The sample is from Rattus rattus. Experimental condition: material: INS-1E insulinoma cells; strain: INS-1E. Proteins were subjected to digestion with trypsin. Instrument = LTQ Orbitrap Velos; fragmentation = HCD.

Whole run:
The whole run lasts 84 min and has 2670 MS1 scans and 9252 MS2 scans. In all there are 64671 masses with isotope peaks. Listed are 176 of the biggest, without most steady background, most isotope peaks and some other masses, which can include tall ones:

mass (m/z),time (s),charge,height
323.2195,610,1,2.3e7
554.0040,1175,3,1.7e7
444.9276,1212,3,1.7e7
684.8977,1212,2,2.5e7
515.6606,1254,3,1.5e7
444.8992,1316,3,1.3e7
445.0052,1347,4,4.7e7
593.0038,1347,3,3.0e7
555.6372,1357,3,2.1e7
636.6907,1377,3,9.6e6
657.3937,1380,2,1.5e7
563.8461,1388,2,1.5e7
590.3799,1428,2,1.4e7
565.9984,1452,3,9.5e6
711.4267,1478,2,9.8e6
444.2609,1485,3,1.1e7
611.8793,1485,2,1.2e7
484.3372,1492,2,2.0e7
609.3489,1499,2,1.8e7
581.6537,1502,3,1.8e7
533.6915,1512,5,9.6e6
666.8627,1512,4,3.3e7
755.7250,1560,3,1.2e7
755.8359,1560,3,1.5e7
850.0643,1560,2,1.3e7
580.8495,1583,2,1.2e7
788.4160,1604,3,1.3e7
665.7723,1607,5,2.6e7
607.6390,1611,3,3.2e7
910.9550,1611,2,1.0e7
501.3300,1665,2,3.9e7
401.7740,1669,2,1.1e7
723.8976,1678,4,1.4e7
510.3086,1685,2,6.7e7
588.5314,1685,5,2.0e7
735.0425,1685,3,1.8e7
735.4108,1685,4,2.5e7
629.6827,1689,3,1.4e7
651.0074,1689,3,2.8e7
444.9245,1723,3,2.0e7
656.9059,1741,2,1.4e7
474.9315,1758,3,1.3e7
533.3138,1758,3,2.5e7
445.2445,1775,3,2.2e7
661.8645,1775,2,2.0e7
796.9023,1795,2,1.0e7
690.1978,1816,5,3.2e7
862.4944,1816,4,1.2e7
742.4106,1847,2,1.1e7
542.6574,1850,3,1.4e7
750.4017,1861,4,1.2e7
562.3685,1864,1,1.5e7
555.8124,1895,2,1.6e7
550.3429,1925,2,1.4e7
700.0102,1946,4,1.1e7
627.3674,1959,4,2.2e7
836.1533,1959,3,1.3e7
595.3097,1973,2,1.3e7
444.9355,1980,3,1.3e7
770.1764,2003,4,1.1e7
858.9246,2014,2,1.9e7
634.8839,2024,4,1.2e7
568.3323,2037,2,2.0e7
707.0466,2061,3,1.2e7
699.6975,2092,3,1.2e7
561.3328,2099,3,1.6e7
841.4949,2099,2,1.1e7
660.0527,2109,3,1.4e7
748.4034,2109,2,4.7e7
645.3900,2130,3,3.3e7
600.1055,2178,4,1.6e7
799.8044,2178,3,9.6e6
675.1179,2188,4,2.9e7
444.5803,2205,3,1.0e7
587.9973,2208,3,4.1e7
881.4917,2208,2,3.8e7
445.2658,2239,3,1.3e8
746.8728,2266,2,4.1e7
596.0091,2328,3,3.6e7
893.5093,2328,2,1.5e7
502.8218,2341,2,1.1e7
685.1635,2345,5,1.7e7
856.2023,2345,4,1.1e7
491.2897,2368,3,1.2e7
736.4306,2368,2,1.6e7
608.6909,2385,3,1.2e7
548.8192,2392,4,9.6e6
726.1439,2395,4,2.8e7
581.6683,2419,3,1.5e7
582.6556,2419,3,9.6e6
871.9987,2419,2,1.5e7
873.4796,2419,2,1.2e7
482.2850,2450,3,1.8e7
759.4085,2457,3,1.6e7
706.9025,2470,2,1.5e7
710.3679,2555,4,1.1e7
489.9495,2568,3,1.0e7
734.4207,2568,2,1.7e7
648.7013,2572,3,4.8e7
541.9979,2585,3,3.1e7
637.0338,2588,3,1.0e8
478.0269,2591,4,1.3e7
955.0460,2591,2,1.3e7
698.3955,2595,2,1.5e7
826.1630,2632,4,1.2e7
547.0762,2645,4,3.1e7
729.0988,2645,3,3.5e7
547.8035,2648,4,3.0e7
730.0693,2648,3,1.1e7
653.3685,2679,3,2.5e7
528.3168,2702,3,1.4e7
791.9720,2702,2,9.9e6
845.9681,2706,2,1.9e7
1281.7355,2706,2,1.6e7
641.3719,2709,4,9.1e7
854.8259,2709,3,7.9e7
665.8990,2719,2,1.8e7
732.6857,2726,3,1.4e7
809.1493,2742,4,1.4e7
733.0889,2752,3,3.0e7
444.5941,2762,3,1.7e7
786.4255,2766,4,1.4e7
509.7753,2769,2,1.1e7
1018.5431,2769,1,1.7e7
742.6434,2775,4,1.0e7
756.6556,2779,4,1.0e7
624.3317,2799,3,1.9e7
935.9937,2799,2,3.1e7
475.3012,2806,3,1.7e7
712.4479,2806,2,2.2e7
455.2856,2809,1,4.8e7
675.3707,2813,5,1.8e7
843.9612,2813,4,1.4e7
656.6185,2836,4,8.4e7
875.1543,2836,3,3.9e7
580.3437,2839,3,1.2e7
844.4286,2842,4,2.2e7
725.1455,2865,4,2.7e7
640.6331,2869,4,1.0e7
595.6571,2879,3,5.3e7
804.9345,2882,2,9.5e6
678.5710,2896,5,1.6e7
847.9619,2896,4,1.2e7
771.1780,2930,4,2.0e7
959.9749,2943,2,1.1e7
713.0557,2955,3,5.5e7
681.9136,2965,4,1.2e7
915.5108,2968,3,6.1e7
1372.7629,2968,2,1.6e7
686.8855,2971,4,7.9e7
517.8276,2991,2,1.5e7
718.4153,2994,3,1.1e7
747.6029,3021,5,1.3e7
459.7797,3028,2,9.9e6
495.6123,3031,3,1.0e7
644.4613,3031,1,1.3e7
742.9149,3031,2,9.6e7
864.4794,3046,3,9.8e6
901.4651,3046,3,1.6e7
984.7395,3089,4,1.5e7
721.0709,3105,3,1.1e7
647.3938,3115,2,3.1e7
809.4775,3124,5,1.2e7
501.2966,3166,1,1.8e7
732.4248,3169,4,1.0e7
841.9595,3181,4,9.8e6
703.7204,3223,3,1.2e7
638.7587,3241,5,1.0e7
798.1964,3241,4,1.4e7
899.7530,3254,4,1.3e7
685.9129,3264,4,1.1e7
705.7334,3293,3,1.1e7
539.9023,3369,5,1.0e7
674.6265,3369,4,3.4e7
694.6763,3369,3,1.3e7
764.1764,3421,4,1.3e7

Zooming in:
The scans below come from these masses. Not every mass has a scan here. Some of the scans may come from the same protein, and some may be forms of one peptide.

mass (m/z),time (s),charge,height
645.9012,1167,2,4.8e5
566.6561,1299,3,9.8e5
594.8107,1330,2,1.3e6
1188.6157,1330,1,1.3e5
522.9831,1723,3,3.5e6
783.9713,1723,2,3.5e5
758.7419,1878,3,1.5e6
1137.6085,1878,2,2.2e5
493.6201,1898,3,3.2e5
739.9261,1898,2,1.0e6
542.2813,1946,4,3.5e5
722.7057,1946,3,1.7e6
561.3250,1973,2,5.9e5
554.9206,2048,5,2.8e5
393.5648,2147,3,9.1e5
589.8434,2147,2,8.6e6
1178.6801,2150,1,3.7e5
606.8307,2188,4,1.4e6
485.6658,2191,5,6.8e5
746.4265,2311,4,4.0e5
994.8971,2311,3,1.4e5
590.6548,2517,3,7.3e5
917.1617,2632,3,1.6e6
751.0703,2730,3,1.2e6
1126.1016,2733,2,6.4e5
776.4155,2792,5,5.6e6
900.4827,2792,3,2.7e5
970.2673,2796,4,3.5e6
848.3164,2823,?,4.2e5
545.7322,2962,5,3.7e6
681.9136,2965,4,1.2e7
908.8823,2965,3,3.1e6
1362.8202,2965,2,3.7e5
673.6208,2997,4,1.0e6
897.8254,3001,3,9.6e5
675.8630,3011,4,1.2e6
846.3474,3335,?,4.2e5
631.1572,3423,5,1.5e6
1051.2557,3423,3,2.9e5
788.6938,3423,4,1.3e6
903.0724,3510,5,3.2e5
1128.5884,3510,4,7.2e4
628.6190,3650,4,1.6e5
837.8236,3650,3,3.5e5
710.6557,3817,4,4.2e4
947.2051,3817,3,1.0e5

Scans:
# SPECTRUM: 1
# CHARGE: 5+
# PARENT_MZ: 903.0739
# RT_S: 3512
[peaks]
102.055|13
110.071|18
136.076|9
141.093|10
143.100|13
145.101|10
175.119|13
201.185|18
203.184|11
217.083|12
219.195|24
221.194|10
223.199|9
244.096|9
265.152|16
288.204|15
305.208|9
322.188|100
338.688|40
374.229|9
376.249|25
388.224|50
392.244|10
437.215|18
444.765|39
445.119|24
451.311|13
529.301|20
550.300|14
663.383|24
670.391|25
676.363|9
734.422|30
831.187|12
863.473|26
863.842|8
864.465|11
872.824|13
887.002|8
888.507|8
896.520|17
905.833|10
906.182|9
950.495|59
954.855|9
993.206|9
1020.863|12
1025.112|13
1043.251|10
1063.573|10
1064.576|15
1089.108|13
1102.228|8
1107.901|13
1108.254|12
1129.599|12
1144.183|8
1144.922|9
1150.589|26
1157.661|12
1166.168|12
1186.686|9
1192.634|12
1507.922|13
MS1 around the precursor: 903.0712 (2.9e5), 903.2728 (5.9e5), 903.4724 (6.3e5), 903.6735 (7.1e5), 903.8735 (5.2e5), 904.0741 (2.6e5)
Fragment ions: 175.119 y1; 322.188 y2; 437.215 y3; 550.300 y4; 663.383 y5; 734.422 y6; 863.473 y7; 950.495 y8; 1063.573 y9; 1192.634 y10; 392.244 b1; 529.301 b2; 265.152 b2++; 676.363 b3; 338.688 b3++; 388.224 b4++; 888.507 b5; 444.765 b5++; 1025.112 b16++; 1089.108 b17++; 1157.661 b18++; 217.083 int(SE); 244.096 int(NE); 102.055 imm(E); 110.071 imm(H); 305.208 cleaved tag; 864.465 y7 M+1
Candidate: [+304.2054]-SHFVLIAGEPLREPVVQHGPFVM[+15.9949]NTNEEISEAILDFR (high)
Protein: Pirin (Pir, Q5M827, Rattus norvegicus)

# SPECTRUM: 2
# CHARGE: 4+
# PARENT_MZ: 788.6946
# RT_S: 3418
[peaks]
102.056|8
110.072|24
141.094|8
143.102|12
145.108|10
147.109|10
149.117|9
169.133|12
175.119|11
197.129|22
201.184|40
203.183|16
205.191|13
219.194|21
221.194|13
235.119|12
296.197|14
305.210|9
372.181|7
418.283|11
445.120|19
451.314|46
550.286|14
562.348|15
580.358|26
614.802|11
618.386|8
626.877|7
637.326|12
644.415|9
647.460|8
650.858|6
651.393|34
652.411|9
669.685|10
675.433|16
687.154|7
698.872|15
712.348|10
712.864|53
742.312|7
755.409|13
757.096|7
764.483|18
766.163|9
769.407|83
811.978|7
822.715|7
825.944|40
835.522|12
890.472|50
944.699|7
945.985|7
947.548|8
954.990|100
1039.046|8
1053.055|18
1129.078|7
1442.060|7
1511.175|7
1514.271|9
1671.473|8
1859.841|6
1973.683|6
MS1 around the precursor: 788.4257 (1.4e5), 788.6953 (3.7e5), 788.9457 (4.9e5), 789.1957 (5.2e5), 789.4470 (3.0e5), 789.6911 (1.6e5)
Fragment ions: 451.314 y1; 580.358 y2; 651.393 y3; 764.483 y4; 835.522 y5; 550.286 b6++; 614.802 b7++; 712.864 b9++; 769.407 b10++; 825.944 b11++; 890.472 b12++; 954.990 b13++; 1053.055 b15++; 562.348 y2-H2O; 945.985 b13-H2O++; 169.133 int(PV-CO); 197.129 int(PV); 235.119 int(HP); 296.197 int(PVV); 372.181 int(LEE); 102.056 imm(E); 110.072 imm(H); 305.210 cleaved tag
Candidate: [+304.2054]-AW[+31.9898]RHPDEPVLLEEPVVLALAEK[+304.2054] (fairly high)
Protein: Aldo-keto reductase family 1 member A1 (Akr1a1, P51635, Rattus norvegicus)

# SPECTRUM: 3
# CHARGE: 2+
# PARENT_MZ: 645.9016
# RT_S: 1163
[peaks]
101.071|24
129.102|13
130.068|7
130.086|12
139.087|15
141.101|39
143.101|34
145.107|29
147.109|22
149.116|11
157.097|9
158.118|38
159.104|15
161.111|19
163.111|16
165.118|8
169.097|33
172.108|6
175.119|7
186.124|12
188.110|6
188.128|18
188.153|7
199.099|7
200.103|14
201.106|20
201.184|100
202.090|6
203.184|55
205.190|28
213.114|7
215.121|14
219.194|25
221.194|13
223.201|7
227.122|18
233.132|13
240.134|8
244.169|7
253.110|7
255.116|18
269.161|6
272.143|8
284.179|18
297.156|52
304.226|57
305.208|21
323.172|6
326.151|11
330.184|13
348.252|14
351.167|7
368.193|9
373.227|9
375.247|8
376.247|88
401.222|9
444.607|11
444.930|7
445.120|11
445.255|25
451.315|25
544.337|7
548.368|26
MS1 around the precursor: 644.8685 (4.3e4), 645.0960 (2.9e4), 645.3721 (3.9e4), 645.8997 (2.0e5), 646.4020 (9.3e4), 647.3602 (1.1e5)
Fragment ions: 451.315 y1; 548.368 y2; 376.247 b1; 544.337 b3; 348.252 a1; 101.071 imm(Q); 305.208 cleaved tag
Candidate: [+304.2054]-AAPAQPK[+304.2054] (very low); or [+304.2054]-AGPRGPK[+304.2054] (very low); or [+304.2054]-APAQAPK[+304.2054] (very low)
The evidence is split between these peptides.

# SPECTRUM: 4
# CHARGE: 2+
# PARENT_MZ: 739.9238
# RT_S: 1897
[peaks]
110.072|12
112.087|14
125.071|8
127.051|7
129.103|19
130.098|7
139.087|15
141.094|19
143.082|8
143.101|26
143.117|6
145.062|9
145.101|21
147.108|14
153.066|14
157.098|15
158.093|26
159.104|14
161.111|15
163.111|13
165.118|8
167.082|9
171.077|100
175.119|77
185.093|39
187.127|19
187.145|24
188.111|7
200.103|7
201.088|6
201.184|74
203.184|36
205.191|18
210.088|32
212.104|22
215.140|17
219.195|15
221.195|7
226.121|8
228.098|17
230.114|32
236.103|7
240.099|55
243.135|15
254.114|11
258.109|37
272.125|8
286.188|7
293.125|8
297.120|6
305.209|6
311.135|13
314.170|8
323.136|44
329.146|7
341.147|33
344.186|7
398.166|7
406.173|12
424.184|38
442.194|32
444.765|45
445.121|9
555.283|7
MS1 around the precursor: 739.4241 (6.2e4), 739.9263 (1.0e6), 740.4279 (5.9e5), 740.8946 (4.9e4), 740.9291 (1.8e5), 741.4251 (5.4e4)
Fragment ions: 175.119 y1; 171.077 b2; 258.109 b3; 158.093 y1-NH3; 444.765 y5-H2O++; 153.066 b2-H2O; 240.099 b3-H2O; 341.147 b4-H2O; 442.194 b5-H2O; 555.283 b6-H2O; 143.082 a2; 230.114 a3; 314.170 int(IEA); 344.186 int(TIE); 112.087 imm(R-NH3); 305.209 cleaved tag
Candidate: [+42.0106]-AGSTTIEAVK[+304.2054]R (fairly high)
Protein: Tropomyosin alpha-3 chain (Tpm3, Q63610, Rattus norvegicus)

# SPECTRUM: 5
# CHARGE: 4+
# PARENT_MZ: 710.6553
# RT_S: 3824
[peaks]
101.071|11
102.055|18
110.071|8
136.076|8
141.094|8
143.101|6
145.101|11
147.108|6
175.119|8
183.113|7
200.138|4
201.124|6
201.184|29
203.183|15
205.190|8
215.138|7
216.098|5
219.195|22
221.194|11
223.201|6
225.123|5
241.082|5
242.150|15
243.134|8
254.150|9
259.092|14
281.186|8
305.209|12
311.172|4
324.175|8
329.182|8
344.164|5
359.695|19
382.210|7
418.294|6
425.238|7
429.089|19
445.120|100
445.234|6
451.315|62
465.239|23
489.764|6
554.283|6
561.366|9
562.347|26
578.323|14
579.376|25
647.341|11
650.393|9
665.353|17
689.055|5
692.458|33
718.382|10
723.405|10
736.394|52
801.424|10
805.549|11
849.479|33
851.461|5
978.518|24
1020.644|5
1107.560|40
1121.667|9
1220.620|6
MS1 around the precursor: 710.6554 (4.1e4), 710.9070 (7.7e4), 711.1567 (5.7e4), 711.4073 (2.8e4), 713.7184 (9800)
Fragment ions: 451.315 y1; 579.376 y2; 692.458 y3; 805.549 y4; 1020.644 y6; 1121.667 y7; 465.239 b1; 578.323 b2; 665.353 b3; 736.394 b4; 849.479 b5; 978.518 b6; 1107.560 b7; 561.366 y2-H2O; 562.347 y2-NH3; 647.341 b3-H2O; 718.382 b4-H2O; 183.113 int(LS-H2O); 201.124 int(LS); 215.138 int(TL); 216.098 int(SQ); 225.123 int(LE-H2O); 241.082 int(EE-H2O); 242.150 int(LQ); 243.134 int(LE); 259.092 int(EE); 311.172 int(QVT-H2O); 329.182 int(QVT); 101.071 imm(Q); 102.055 imm(E); 305.209 cleaved tag
Candidate: [+304.2054]-C[+57.0215]LSALEELGTLQVTSQILQK[+304.2054] (high)
Protein: Hepatoma-derived growth factor-related protein 2 (Hdgfl2, Q925G1, Rattus norvegicus)

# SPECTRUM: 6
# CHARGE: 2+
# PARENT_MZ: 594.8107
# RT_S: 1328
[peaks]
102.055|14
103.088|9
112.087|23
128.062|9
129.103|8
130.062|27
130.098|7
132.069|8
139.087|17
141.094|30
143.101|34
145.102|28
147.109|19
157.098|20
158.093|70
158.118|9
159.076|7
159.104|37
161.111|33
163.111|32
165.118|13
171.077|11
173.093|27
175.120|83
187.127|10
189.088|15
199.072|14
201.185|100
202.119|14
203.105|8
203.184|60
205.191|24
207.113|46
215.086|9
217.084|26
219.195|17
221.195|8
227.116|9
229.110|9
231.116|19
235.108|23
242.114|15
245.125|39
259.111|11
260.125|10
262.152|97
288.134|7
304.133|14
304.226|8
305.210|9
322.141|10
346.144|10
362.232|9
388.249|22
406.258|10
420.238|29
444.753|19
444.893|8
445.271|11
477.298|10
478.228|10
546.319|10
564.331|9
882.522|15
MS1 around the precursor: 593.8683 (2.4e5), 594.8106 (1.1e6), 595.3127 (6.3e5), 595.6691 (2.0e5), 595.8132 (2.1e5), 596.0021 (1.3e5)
Fragment ions: 175.120 y1; 262.152 y2; 478.228 y4; 406.258 b1; 477.298 b2; 564.331 b3; 158.093 y1-NH3; 245.125 y2-NH3; 546.319 b3-H2O; 304.133 int(SFS-H2O); 322.141 int(SFS); 102.055 imm(E); 112.087 imm(R-NH3); 305.210 cleaved tag
Candidate: [+304.2054]-TASFSESR (high)
Protein: ATP-citrate synthase (Acly, P16638, Rattus norvegicus)

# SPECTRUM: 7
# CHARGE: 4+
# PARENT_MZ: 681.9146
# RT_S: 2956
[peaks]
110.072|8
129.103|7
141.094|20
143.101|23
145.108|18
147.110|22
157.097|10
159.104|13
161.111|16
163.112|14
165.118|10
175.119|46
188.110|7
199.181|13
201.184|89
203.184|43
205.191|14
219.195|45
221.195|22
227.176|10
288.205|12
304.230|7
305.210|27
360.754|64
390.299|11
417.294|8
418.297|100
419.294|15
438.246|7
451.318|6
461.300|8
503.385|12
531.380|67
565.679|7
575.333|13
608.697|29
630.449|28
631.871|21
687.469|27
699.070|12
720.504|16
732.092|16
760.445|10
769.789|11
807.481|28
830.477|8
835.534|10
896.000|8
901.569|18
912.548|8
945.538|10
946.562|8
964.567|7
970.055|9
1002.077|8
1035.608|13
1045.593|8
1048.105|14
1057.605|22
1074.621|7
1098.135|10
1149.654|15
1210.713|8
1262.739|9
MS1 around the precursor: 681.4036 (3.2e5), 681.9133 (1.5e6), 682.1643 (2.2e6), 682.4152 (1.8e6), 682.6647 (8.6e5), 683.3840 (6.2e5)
Fragment ions: 175.119 y1; 720.504 y3; 360.754 y3++; 835.534 y4; 964.567 y5; 1035.608 y6; 1149.654 y7; 575.333 y7++; 1262.739 y8; 631.871 y8++; 565.679 y9+++; 912.548 y10++; 608.697 y10+++; 970.055 y11++; 1048.105 y13++; 699.070 y13+++; 732.092 y14+++; 769.789 y15+++; 418.297 b1; 531.380 b2; 630.449 b3; 687.469 b4; 901.569 b6; 946.562 y5-H2O; 390.299 a1; 503.385 a2; 129.103 int(VG-CO); 157.097 int(VG); 305.210 cleaved tag; 419.294 b1 M+1
Candidate: [+304.2054]-LLVGVDEK[+304.2054]LNAEDIK[+304.2054]R (high)
Protein: ATP-citrate synthase (Acly, P16638, Rattus norvegicus)

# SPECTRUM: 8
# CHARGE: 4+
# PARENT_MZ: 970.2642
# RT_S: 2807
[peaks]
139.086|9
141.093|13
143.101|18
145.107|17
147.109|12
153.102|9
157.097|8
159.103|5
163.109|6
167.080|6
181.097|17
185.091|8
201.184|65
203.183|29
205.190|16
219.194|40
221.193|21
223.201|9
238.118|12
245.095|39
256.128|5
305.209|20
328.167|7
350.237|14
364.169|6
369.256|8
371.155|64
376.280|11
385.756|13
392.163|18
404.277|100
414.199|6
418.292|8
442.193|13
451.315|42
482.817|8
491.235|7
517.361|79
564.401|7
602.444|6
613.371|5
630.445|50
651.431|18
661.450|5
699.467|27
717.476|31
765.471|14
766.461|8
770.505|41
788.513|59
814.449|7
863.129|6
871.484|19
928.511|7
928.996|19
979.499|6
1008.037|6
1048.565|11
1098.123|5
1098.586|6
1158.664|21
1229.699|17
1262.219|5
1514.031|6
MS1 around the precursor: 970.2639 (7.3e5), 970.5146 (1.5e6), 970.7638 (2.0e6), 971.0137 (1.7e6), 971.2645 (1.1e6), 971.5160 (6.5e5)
Fragment ions: 451.315 y1; 564.401 y2; 651.431 y3; 765.471 y4; 871.484 y9++; 928.511 y10++; 404.277 b1; 517.361 b2; 630.445 b3; 717.476 b4; 788.513 b5; 1158.664 b9; 1229.699 b10; 699.467 b4-H2O; 770.505 b5-H2O; 376.280 a1; 602.444 a3; 157.097 int(GV); 167.080 int(PS-H2O); 185.091 int(PS); 238.118 int(SAP-H2O); 245.095 int(PM[+15.9949]); 256.128 int(SAP); 371.155 int(PSAD); 392.163 int(PM[+15.9949]F); 442.193 int(PSADA); 491.235 int(PM[+15.9949]FV); 305.209 cleaved tag; 766.461 y4 M+1
Candidate: [+304.2054]-VIISAPSADAPM[+15.9949]FVM[+15.9949]GVNHEK[+304.2054]YDNSLK[+304.2054] (high)
Protein: Glyceraldehyde-3-phosphate dehydrogenase (Gapdh, P04797, Rattus norvegicus)

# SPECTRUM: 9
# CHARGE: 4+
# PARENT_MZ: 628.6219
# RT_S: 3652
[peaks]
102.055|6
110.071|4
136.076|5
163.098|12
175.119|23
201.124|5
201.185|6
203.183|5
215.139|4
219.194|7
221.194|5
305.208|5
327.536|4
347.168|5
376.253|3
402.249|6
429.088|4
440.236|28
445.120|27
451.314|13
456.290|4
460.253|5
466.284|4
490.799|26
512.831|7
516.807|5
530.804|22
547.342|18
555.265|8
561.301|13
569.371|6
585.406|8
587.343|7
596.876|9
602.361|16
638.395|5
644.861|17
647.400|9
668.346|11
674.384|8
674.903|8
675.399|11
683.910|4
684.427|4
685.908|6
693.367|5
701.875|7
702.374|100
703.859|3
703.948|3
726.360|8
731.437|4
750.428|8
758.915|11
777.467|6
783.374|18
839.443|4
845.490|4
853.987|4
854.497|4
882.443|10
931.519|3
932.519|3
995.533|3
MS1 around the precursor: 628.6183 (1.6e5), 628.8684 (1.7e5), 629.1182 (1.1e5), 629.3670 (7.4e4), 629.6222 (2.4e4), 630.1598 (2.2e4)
Fragment ions: 175.119 y1; 347.168 y3; 460.253 y4; 561.301 y5; 674.384 y6; 931.519 y9; 376.253 b1; 490.799 b4++; 547.342 b5++; 596.876 b6++; 683.910 b8++; 674.903 b8-H2O++; 675.399 b8-NH3++; 731.437 b9-H2O++; 853.987 b12-H2O++; 854.497 b12-NH3++; 305.208 cleaved tag; 932.519 y9 M+1
Candidate: [+304.2054]-AGK[+304.2054]DLVSSLTSGLLTIGDR (high)
Protein: ATP-citrate synthase (Acly, P16638, Rattus norvegicus)

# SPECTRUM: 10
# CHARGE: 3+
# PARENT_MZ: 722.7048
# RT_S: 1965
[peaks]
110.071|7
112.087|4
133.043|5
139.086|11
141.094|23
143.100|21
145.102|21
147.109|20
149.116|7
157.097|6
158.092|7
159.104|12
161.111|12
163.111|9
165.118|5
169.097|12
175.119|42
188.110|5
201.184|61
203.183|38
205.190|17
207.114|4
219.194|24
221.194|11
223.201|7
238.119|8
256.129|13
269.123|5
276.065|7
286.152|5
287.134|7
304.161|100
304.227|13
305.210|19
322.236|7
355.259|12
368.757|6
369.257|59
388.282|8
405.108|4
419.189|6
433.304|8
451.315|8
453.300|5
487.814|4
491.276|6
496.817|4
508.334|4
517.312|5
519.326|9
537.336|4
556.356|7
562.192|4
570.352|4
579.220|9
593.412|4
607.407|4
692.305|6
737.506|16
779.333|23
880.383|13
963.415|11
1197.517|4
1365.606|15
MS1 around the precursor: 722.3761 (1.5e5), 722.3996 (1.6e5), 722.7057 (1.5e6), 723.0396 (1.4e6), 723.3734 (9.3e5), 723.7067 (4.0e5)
Fragment ions: 175.119 y1; 304.161 y2; 419.189 y3; 579.220 y4; 692.305 y5; 779.333 y6; 880.383 y7; 737.506 b1; 369.257 b1++; 453.300 b3++; 496.817 b4++; 570.352 b5++; 158.092 y1-NH3; 286.152 y2-H2O; 287.134 y2-NH3; 562.192 y4-NH3; 963.415 y8-CH4SO; 1197.517 y10-CH4SO; 1365.606 y12-CH4SO; 487.814 b4-H2O++; 238.119 int(PAS-H2O); 256.129 int(PAS); 405.108 int(C[+57.0215]DE); 112.087 imm(R-NH3); 133.043 imm(C(cam)); 305.210 cleaved tag
Candidate: [+304.2054]-K[+304.2054]PASFM[+15.9949]TSIC[+57.0215]DER (high)
Protein: ATP-citrate synthase (Acly, P16638, Rattus norvegicus)

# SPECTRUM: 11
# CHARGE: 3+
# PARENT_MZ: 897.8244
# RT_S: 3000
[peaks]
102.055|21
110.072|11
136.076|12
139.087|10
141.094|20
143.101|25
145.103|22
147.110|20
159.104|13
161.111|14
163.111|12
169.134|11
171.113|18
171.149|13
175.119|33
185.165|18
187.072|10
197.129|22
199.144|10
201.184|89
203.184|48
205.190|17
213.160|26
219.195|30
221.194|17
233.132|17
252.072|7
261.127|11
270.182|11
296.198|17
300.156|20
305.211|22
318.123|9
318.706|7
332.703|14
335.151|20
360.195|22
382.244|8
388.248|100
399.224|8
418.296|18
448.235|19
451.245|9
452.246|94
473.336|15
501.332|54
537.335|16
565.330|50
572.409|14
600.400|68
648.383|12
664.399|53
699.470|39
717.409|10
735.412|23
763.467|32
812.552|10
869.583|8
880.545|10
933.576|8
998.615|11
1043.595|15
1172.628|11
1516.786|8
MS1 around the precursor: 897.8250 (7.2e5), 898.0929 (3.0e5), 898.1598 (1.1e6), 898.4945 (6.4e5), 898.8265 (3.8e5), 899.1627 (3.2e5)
Fragment ions: 175.119 y1; 335.151 y2; 448.235 y3; 880.545 y4; 1043.595 y5; 1172.628 y6; 1516.786 y10; 452.246 b1; 565.330 b2; 664.399 b3; 763.467 b4; 933.576 b6; 318.123 y2-NH3; 501.332 b2-CH4SO; 600.400 b3-CH4SO; 699.470 b4-CH4SO; 812.552 b5-CH4SO; 869.583 b6-CH4SO; 998.615 b7-CH4SO; 537.335 a2; 270.182 int(VLG); 300.156 int(LGE); 399.224 int(VLGE); 102.055 imm(E); 136.076 imm(Y); 305.211 cleaved tag
Candidate: [+304.2054]-M[+15.9949]IVVLGEIGGTEEYK[+304.2054]IC[+57.0215]R (high)
Protein: ATP-citrate synthase (Acly, P16638, Rattus norvegicus)

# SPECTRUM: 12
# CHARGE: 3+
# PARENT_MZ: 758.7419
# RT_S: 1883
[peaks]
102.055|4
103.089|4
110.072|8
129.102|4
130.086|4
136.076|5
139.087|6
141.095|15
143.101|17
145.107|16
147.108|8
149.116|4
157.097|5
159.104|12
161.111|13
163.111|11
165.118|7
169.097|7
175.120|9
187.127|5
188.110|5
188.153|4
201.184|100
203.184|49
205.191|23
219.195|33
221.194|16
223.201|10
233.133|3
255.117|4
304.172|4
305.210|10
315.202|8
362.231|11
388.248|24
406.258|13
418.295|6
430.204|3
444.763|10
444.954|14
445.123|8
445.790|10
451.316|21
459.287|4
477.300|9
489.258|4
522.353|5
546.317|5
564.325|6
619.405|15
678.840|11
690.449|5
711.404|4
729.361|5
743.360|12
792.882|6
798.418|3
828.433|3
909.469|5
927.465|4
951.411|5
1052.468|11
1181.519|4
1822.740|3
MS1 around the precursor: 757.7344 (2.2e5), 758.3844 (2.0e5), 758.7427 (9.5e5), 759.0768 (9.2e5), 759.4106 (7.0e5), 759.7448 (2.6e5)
Relative to scan 6, the neutral mass is about 1085.60 Da heavier. The peaks in common include that scan's b1, b2 and b3.
Fragment ions: 451.316 y1; 522.353 y2; 619.405 y3; 690.449 y4; 406.258 b1; 477.300 b2; 564.325 b3; 711.404 b4; 798.418 b5; 927.465 b6; 678.840 b10++; 743.360 b11++; 792.882 b12++; 828.433 b13++; 459.287 b2-H2O; 546.317 b3-H2O; 909.469 b6-H2O; 102.055 imm(E); 305.210 cleaved tag
Candidate: [+304.2054]-TASFSESRADEVAPAK[+304.2054] (high)
Protein: ATP-citrate synthase (Acly, P16638, Rattus norvegicus)

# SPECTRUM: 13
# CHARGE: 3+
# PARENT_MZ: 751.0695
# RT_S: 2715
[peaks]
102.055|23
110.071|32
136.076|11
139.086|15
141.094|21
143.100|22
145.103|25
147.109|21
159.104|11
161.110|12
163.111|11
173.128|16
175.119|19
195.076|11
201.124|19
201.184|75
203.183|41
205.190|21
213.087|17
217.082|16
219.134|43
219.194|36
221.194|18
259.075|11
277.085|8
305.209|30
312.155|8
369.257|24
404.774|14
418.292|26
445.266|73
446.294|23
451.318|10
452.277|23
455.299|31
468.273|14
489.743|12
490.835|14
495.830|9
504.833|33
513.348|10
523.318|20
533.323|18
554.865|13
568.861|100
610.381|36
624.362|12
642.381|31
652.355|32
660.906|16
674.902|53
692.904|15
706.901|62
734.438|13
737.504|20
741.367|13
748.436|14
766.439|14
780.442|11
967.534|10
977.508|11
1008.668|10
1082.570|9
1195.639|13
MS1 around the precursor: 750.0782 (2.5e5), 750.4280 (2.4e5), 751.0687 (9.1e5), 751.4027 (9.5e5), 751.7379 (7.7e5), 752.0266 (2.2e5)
Fragment ions: 219.134 y2; 737.504 b1; 369.257 b1++; 404.774 b2++; 455.299 b3++; 1008.668 b4; 504.833 b4++; 568.861 b5++; 642.381 b6++; 706.901 b7++; 780.442 b8++; 201.124 y2-H2O; 446.294 b3-H2O++; 495.830 b4-H2O++; 102.055 imm(E); 305.209 cleaved tag
Candidate: [+304.2054]-K[+304.2054]ATVQM[+15.9949]EFLGSSETV (high)
Protein: Solute carrier family 2, facilitated glucose transporter member 2 (Slc2a2, P12336, Rattus norvegicus)

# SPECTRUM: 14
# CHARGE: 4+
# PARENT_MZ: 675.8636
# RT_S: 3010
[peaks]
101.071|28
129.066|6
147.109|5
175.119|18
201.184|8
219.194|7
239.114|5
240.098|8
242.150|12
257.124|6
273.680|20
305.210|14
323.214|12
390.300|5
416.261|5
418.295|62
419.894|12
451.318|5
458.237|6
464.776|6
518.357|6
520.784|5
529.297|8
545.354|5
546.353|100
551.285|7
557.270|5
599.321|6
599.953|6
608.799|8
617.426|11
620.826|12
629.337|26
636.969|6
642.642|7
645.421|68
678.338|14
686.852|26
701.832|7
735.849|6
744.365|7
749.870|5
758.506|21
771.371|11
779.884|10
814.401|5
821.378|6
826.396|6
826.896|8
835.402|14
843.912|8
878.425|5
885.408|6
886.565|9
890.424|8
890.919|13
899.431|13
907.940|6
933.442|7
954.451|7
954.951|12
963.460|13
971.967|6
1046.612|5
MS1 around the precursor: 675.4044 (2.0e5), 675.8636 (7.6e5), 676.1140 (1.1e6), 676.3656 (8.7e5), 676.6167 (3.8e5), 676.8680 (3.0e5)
Fragment ions: 175.119 y1; 416.261 y3; 464.776 y7++; 529.297 y8++; 629.337 y10++; 419.894 y10+++; 686.852 y11++; 458.237 y11+++; 744.365 y12++; 779.884 y13++; 843.912 y14++; 907.940 y15++; 971.967 y16++; 418.295 b1; 546.353 b2; 645.421 b3; 758.506 b4; 886.565 b5; 520.784 y8-NH3++; 620.826 y10-NH3++; 678.338 y11-NH3++; 735.849 y12-NH3++; 771.371 y13-NH3++; 835.402 y14-NH3++; 899.431 y15-NH3++; 963.460 y16-NH3++; 390.300 a1; 518.357 a2; 617.426 a3; 242.150 int(LQ); 257.124 int(QQ); 101.071 imm(Q); 305.210 cleaved tag
Candidate: [+304.2054]-IQVLQQQADDAEERAERLQR (high)
Protein: Tropomyosin alpha-3 chain (Tpm3, Q63610, Rattus norvegicus)

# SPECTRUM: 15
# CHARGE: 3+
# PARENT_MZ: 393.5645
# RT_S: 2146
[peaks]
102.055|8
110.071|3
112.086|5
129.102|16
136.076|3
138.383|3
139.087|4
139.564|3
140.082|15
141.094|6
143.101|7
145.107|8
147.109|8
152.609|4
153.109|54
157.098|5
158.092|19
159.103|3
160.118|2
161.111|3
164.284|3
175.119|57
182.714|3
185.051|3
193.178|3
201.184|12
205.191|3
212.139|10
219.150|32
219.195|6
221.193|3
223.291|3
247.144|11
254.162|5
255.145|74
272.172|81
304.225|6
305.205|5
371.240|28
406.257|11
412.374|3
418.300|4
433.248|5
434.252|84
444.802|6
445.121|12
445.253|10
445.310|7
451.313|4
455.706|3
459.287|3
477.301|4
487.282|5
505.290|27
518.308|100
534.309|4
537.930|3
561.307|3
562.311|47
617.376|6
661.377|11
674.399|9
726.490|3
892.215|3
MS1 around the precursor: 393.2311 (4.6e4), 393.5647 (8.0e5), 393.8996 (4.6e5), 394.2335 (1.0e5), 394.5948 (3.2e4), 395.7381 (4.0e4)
Fragment ions: 175.119 y1; 272.172 y2; 371.240 y3; 518.308 y4; 617.376 y5; 674.399 y6; 434.252 b1; 505.290 b2; 562.311 b3; 661.377 b4; 158.092 y1-NH3; 254.162 y2-H2O; 255.145 y2-NH3; 487.282 b2-H2O; 406.257 a1; 477.301 a2; 129.102 int(GV-CO); 157.098 int(GV); 219.150 int(VF-CO); 247.144 int(VF); 102.055 imm(E); 112.086 imm(R-NH3)
Candidate: [+304.2054]-EAGVFVPR (high)
Protein: ATP-citrate synthase (Acly, P16638, Rattus norvegicus)

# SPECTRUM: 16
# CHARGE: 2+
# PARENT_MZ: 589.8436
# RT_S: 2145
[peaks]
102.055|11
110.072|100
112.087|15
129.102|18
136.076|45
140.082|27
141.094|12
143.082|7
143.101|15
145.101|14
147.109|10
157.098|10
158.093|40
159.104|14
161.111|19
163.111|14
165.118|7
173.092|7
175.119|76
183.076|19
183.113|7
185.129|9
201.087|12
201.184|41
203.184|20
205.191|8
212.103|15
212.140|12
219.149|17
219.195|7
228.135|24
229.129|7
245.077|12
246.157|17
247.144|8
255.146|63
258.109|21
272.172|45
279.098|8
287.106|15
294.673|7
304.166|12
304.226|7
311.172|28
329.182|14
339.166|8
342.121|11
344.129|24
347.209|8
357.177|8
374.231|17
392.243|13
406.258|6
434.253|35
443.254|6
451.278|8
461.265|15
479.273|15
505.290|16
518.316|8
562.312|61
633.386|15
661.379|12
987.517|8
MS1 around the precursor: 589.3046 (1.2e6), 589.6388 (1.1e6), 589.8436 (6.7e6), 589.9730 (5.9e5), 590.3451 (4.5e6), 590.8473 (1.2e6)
The same neutral mass as scan 15, at another charge and at about the same time. Shared peaks include that scan's b1, b2, b3, b4, y1 and y2.
Fragment ions: 175.119 y1; 272.172 y2; 434.253 b1; 505.290 b2; 562.312 b3; 661.379 b4; 158.093 y1-NH3; 255.146 y2-NH3; 406.258 a1; 633.386 a4; 228.135 int(AGV); 304.166 int(GVF); 102.055 imm(E); 112.087 imm(R-NH3)
Candidate: [+304.2054]-EAGVFVPR (high)
Protein: ATP-citrate synthase (Acly, P16638, Rattus norvegicus)

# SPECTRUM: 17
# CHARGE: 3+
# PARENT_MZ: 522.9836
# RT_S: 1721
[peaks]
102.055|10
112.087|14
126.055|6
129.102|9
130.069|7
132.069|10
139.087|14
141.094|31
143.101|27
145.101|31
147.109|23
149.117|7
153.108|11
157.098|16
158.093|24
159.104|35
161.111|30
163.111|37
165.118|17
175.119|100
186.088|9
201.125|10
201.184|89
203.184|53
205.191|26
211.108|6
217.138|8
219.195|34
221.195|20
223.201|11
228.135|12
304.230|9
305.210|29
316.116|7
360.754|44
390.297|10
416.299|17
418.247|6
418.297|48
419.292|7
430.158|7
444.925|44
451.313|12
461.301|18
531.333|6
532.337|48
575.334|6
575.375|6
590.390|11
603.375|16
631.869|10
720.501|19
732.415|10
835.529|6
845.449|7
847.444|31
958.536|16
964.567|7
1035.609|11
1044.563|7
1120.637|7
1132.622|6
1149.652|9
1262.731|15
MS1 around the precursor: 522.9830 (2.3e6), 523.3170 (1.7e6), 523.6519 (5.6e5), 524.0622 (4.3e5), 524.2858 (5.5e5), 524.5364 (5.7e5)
Compared with scan 7, the neutral mass is about 1157.70 Da lighter. Shared peaks include scan 7's y1, y3, y3++, y4, y5, y6, y7 and y7++.
Fragment ions: 175.119 y1; 720.501 y3; 360.754 y3++; 835.529 y4; 964.567 y5; 1035.609 y6; 1149.652 y7; 575.334 y7++; 418.297 b1; 532.337 b2; 603.375 b3; 732.415 b4; 847.444 b5; 158.093 y1-NH3; 590.390 y2-NH3; 1132.622 y7-NH3; 390.297 a1; 575.375 a3; 316.116 int(AED); 430.158 int(NAED); 102.055 imm(E); 112.087 imm(R-NH3); 305.210 cleaved tag
Candidate: [+304.2054]-LNAEDIK[+304.2054]R (high)
Protein: ATP-citrate synthase (Acly, P16638, Rattus norvegicus)

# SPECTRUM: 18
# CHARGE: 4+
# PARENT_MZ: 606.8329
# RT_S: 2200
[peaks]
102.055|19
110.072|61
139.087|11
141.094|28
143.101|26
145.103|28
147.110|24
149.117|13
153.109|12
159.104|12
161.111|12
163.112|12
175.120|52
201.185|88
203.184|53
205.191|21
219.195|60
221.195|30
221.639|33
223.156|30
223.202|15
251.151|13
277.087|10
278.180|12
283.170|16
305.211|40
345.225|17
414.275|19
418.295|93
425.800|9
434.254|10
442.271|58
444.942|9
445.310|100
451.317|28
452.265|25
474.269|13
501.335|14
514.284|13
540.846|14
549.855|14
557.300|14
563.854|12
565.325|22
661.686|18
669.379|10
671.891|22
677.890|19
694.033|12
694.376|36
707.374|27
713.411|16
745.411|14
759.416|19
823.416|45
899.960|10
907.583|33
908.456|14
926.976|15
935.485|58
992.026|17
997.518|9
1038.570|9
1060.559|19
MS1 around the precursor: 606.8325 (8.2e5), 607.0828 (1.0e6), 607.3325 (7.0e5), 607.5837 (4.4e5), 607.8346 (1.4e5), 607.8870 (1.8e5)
Fragment ions: 175.120 y1; 345.225 y3; 474.269 y4; 677.890 y8++; 452.265 y8+++; 514.284 y10+++; 557.300 y11+++; 899.960 y12++; 935.485 y13++; 992.026 y14++; 661.686 y14+++; 442.271 b1; 221.639 b1++; 278.180 b2++; 694.033 b12+++; 669.379 y8-NH3++; 926.976 y13-NH3++; 414.275 a1; 102.055 imm(E); 110.072 imm(H); 305.211 cleaved tag
Candidate: [+304.2054]-HIAEEADRK[+304.2054]YEEVAR (high)
Protein: Tropomyosin alpha-3 chain (Tpm3, Q63610, Rattus norvegicus) (or a close relative)

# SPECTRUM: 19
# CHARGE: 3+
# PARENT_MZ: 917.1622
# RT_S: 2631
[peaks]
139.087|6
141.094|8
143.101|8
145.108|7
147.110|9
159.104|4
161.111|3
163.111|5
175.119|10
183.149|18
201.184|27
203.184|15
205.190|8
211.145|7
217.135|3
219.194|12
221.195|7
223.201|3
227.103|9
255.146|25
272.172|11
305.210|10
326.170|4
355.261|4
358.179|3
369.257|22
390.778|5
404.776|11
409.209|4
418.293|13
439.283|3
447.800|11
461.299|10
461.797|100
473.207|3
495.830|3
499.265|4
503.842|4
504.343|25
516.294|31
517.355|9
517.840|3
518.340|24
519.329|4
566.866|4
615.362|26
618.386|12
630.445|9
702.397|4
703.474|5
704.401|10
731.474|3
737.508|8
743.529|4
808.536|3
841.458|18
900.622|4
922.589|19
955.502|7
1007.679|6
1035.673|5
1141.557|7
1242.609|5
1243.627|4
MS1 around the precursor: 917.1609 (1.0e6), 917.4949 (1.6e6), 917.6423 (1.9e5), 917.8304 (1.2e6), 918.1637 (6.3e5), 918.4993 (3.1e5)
Fragment ions: 175.119 y1; 272.172 y2; 516.294 y4; 615.362 y5; 841.458 y7; 955.502 y8; 1141.557 y10; 1242.609 y11; 737.508 b1; 369.257 b1++; 808.536 b2; 404.776 b2++; 922.589 b3; 461.797 b3++; 1035.673 b4; 518.340 b4++; 566.866 b5++; 255.146 y2-NH3; 499.265 y4-NH3; 1007.679 a4; 183.149 int(IP-CO); 211.145 int(IP); 227.103 int(PE); 326.170 int(PEV); 358.179 int(PIM[+15.9949]); 473.207 int(PIM[+15.9949]D); 305.210 cleaved tag; 1243.627 y11 M+1
Candidate: [+304.2054]-K[+304.2054]ANIPIM[+15.9949]DTGENPEVPFPR (high)
Protein: V-type proton ATPase 116 kDa subunit a 1 (Atp6v0a1, P25286, Rattus norvegicus)

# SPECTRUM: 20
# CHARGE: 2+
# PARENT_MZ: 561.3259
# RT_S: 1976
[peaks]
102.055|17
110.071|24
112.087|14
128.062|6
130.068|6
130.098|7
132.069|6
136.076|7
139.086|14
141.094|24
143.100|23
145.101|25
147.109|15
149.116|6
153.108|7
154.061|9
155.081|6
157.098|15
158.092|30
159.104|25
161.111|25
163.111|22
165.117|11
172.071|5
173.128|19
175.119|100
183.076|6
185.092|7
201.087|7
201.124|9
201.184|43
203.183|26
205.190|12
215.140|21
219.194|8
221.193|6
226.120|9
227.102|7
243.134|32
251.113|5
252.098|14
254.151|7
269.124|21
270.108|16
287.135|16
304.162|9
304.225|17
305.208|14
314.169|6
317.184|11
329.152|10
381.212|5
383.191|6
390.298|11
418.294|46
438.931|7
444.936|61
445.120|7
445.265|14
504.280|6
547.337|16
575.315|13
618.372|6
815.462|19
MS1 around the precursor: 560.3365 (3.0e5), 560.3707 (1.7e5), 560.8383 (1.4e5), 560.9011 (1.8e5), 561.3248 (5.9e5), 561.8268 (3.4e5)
Fragment ions: 175.119 y1; 304.162 y2; 504.280 y4; 575.315 y5; 418.294 b1; 547.337 b2; 618.372 b3; 158.092 y1-NH3; 287.135 y2-NH3; 390.298 a1; 102.055 imm(E); 112.087 imm(R-NH3); 305.208 cleaved tag
Candidate: [+304.2054]-LEASIER (medium); or [+304.2054]-IEATVER (very low)
The evidence is split between these peptides.
Protein: Guanine nucleotide-binding protein subunit gamma (Gng12, A0A8I6GAY3, Rattus norvegicus), if the peptide is right

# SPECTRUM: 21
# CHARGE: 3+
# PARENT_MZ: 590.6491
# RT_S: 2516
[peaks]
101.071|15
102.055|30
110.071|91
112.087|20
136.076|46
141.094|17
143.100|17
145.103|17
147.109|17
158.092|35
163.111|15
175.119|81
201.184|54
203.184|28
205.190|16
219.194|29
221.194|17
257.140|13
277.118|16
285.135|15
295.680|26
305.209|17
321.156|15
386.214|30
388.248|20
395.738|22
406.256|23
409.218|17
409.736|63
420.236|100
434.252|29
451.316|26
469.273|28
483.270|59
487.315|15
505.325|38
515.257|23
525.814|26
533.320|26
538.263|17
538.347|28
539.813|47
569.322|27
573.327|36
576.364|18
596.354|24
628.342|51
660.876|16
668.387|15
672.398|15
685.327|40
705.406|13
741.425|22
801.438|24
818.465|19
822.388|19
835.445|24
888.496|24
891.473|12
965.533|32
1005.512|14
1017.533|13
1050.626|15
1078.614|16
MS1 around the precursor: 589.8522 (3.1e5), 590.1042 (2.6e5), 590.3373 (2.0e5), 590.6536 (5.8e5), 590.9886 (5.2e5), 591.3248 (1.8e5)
Fragment ions: 175.119 y1; 434.252 b1; 295.680 b2++; 818.465 b4; 409.736 b4++; 965.533 b5; 483.270 b5++; 1078.614 b6; 539.813 b6++; 596.354 b7++; 660.876 b8++; 158.092 y1-NH3; 386.214 y3-CH4SO; 515.257 y4-CH4SO; 628.342 y5-CH4SO; 741.425 y6-CH4SO; 888.496 y7-CH4SO; 1017.533 y8-CH4SO; 573.327 b2-NH3; 672.398 b3-NH3; 801.438 b4-NH3; 406.256 a1; 1050.626 a6; 569.322 p-CH4SO+++; 101.071 imm(Q); 102.055 imm(E); 112.087 imm(R-NH3); 305.209 cleaved tag
Candidate: [+304.2054]-ERVEFILEQM[+15.9949]R (medium)
Protein: 26S proteasome non-ATPase regulatory subunit 12 (Psmd12, Q5XIC6, Rattus norvegicus), if the peptide is right

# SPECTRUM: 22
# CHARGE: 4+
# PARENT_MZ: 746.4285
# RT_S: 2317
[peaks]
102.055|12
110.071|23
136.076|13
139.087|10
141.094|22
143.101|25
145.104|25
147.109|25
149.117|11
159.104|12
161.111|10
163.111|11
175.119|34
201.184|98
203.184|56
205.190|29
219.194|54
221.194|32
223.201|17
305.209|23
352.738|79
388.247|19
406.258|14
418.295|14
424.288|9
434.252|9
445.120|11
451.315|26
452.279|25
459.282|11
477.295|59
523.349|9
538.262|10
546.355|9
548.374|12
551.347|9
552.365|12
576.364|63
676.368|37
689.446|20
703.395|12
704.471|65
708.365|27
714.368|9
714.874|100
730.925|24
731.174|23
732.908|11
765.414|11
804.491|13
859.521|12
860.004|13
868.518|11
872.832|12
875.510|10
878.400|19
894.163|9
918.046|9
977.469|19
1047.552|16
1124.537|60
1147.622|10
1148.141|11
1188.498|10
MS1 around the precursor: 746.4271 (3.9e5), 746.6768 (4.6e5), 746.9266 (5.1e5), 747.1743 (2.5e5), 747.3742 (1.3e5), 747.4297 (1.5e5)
Fragment ions: 175.119 y1; 704.471 y3; 352.738 y3++; 804.491 y8++; 868.518 y9++; 918.046 y10++; 703.395 y13+++; 1147.622 y15++; 765.414 y15+++; 406.258 b1; 477.295 b2; 576.364 b3; 689.446 b4; 875.510 b6; 1047.552 b8; 859.521 y9-H2O++; 860.004 y9-NH3++; 459.282 b2-H2O; 548.374 a3; 102.055 imm(E); 305.209 cleaved tag; 1148.141 y15++ M+1
Candidate: [+304.2054]-TAVLGEGDTVQLENK[+304.2054]DPK[+304.2054]R (high)
Protein: Pirin (Pir, Q5M827, Rattus norvegicus)

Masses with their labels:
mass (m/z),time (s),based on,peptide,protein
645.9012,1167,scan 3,[+304.2054]-AAPAQPK[+304.2054] (only a guess),-
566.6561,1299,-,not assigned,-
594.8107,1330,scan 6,[+304.2054]-TASFSESR,Acly
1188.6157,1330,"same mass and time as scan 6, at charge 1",[+304.2054]-TASFSESR,Acly
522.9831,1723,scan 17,[+304.2054]-LNAEDIK[+304.2054]R,Acly
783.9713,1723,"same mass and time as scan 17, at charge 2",[+304.2054]-LNAEDIK[+304.2054]R,Acly
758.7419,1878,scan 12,[+304.2054]-TASFSESRADEVAPAK[+304.2054],Acly
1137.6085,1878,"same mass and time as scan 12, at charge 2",[+304.2054]-TASFSESRADEVAPAK[+304.2054],Acly
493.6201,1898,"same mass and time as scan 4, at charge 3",[+42.0106]-AGSTTIEAVK[+304.2054]R,Tpm3
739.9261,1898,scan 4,[+42.0106]-AGSTTIEAVK[+304.2054]R,Tpm3
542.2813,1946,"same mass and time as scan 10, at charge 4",[+304.2054]-K[+304.2054]PASFM[+15.9949]TSIC[+57.0215]DER,Acly
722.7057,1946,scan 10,[+304.2054]-K[+304.2054]PASFM[+15.9949]TSIC[+57.0215]DER,Acly
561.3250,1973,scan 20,[+304.2054]-LEASIER (uncertain),"Gng12, if the peptide is right"
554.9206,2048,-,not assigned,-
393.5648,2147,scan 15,[+304.2054]-EAGVFVPR,Acly
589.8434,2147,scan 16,[+304.2054]-EAGVFVPR,Acly
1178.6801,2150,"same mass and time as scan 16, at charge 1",[+304.2054]-EAGVFVPR,Acly
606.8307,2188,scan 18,[+304.2054]-HIAEEADRK[+304.2054]YEEVAR,Tpm3 (or a close relative)
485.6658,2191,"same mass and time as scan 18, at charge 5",[+304.2054]-HIAEEADRK[+304.2054]YEEVAR,Tpm3 (or a close relative)
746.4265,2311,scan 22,[+304.2054]-TAVLGEGDTVQLENK[+304.2054]DPK[+304.2054]R,Pir
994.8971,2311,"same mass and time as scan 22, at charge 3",[+304.2054]-TAVLGEGDTVQLENK[+304.2054]DPK[+304.2054]R,Pir
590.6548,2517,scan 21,[+304.2054]-ERVEFILEQM[+15.9949]R (uncertain),"Psmd12, if the peptide is right"
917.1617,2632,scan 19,[+304.2054]-K[+304.2054]ANIPIM[+15.9949]DTGENPEVPFPR,Atp6v0a1
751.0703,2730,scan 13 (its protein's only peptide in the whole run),[+304.2054]-K[+304.2054]ATVQM[+15.9949]EFLGSSETV,Slc2a2 (rests on one peptide)
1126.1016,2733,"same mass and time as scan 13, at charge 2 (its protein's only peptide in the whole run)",[+304.2054]-K[+304.2054]ATVQM[+15.9949]EFLGSSETV,Slc2a2 (rests on one peptide)
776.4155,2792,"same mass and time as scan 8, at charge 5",[+304.2054]-VIISAPSADAPM[+15.9949]FVM[+15.9949]GVNHEK[+304.2054]YDNSLK[+304.2054],Gapdh
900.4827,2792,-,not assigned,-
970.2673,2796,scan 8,[+304.2054]-VIISAPSADAPM[+15.9949]FVM[+15.9949]GVNHEK[+304.2054]YDNSLK[+304.2054],Gapdh
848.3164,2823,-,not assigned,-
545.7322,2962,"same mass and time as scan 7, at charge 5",[+304.2054]-LLVGVDEK[+304.2054]LNAEDIK[+304.2054]R,Acly
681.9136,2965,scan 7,[+304.2054]-LLVGVDEK[+304.2054]LNAEDIK[+304.2054]R,Acly
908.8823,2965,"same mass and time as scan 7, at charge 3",[+304.2054]-LLVGVDEK[+304.2054]LNAEDIK[+304.2054]R,Acly
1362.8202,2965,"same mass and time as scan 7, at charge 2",[+304.2054]-LLVGVDEK[+304.2054]LNAEDIK[+304.2054]R,Acly
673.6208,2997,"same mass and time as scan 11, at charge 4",[+304.2054]-M[+15.9949]IVVLGEIGGTEEYK[+304.2054]IC[+57.0215]R,Acly
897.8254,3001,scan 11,[+304.2054]-M[+15.9949]IVVLGEIGGTEEYK[+304.2054]IC[+57.0215]R,Acly
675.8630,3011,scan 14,[+304.2054]-IQVLQQQADDAEERAERLQR,Tpm3
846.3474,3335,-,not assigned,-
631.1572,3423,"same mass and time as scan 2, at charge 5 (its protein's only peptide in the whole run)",[+304.2054]-AW[+31.9898]RHPDEPVLLEEPVVLALAEK[+304.2054],Akr1a1 (rests on one peptide)
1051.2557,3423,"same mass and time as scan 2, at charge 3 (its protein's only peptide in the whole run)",[+304.2054]-AW[+31.9898]RHPDEPVLLEEPVVLALAEK[+304.2054],Akr1a1 (rests on one peptide)
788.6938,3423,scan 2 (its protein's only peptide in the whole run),[+304.2054]-AW[+31.9898]RHPDEPVLLEEPVVLALAEK[+304.2054],Akr1a1 (rests on one peptide)
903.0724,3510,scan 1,[+304.2054]-SHFVLIAGEPLREPVVQHGPFVM[+15.9949]NTNEEISEAILDFR,Pir
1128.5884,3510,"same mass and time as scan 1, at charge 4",[+304.2054]-SHFVLIAGEPLREPVVQHGPFVM[+15.9949]NTNEEISEAILDFR,Pir
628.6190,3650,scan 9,[+304.2054]-AGK[+304.2054]DLVSSLTSGLLTIGDR,Acly
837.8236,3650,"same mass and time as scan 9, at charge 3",[+304.2054]-AGK[+304.2054]DLVSSLTSGLLTIGDR,Acly
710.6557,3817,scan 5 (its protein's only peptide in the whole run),[+304.2054]-C[+57.0215]LSALEELGTLQVTSQILQK[+304.2054],Hdgfl2 (rests on one peptide)
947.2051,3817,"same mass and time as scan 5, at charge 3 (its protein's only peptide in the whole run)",[+304.2054]-C[+57.0215]LSALEELGTLQVTSQILQK[+304.2054],Hdgfl2 (rests on one peptide)

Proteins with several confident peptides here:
- Scans 1 and 22: 2 peptides of Pirin (Pir, Q5M827, Rattus norvegicus). These scans cover residues 217-272 of its 291 residues.
- Scans 4, 14 and 18: 3 peptides of Tropomyosin alpha-3 chain (Tpm3, Q63610, Rattus norvegicus). These scans cover residues 2-12, 14-33 and 117-131 of its 248 residues. 1 of the peptides could also come from a close relative.
- Scans 6, 7, 9, 10, 11, 12, 15, 16 and 17: 8 peptides of ATP-citrate synthase (Acly, P16638, Rattus norvegicus). These scans cover residues 152-167, 452-467, 711-728, 780-787, 835-847 and 915-933 of its 1100 residues.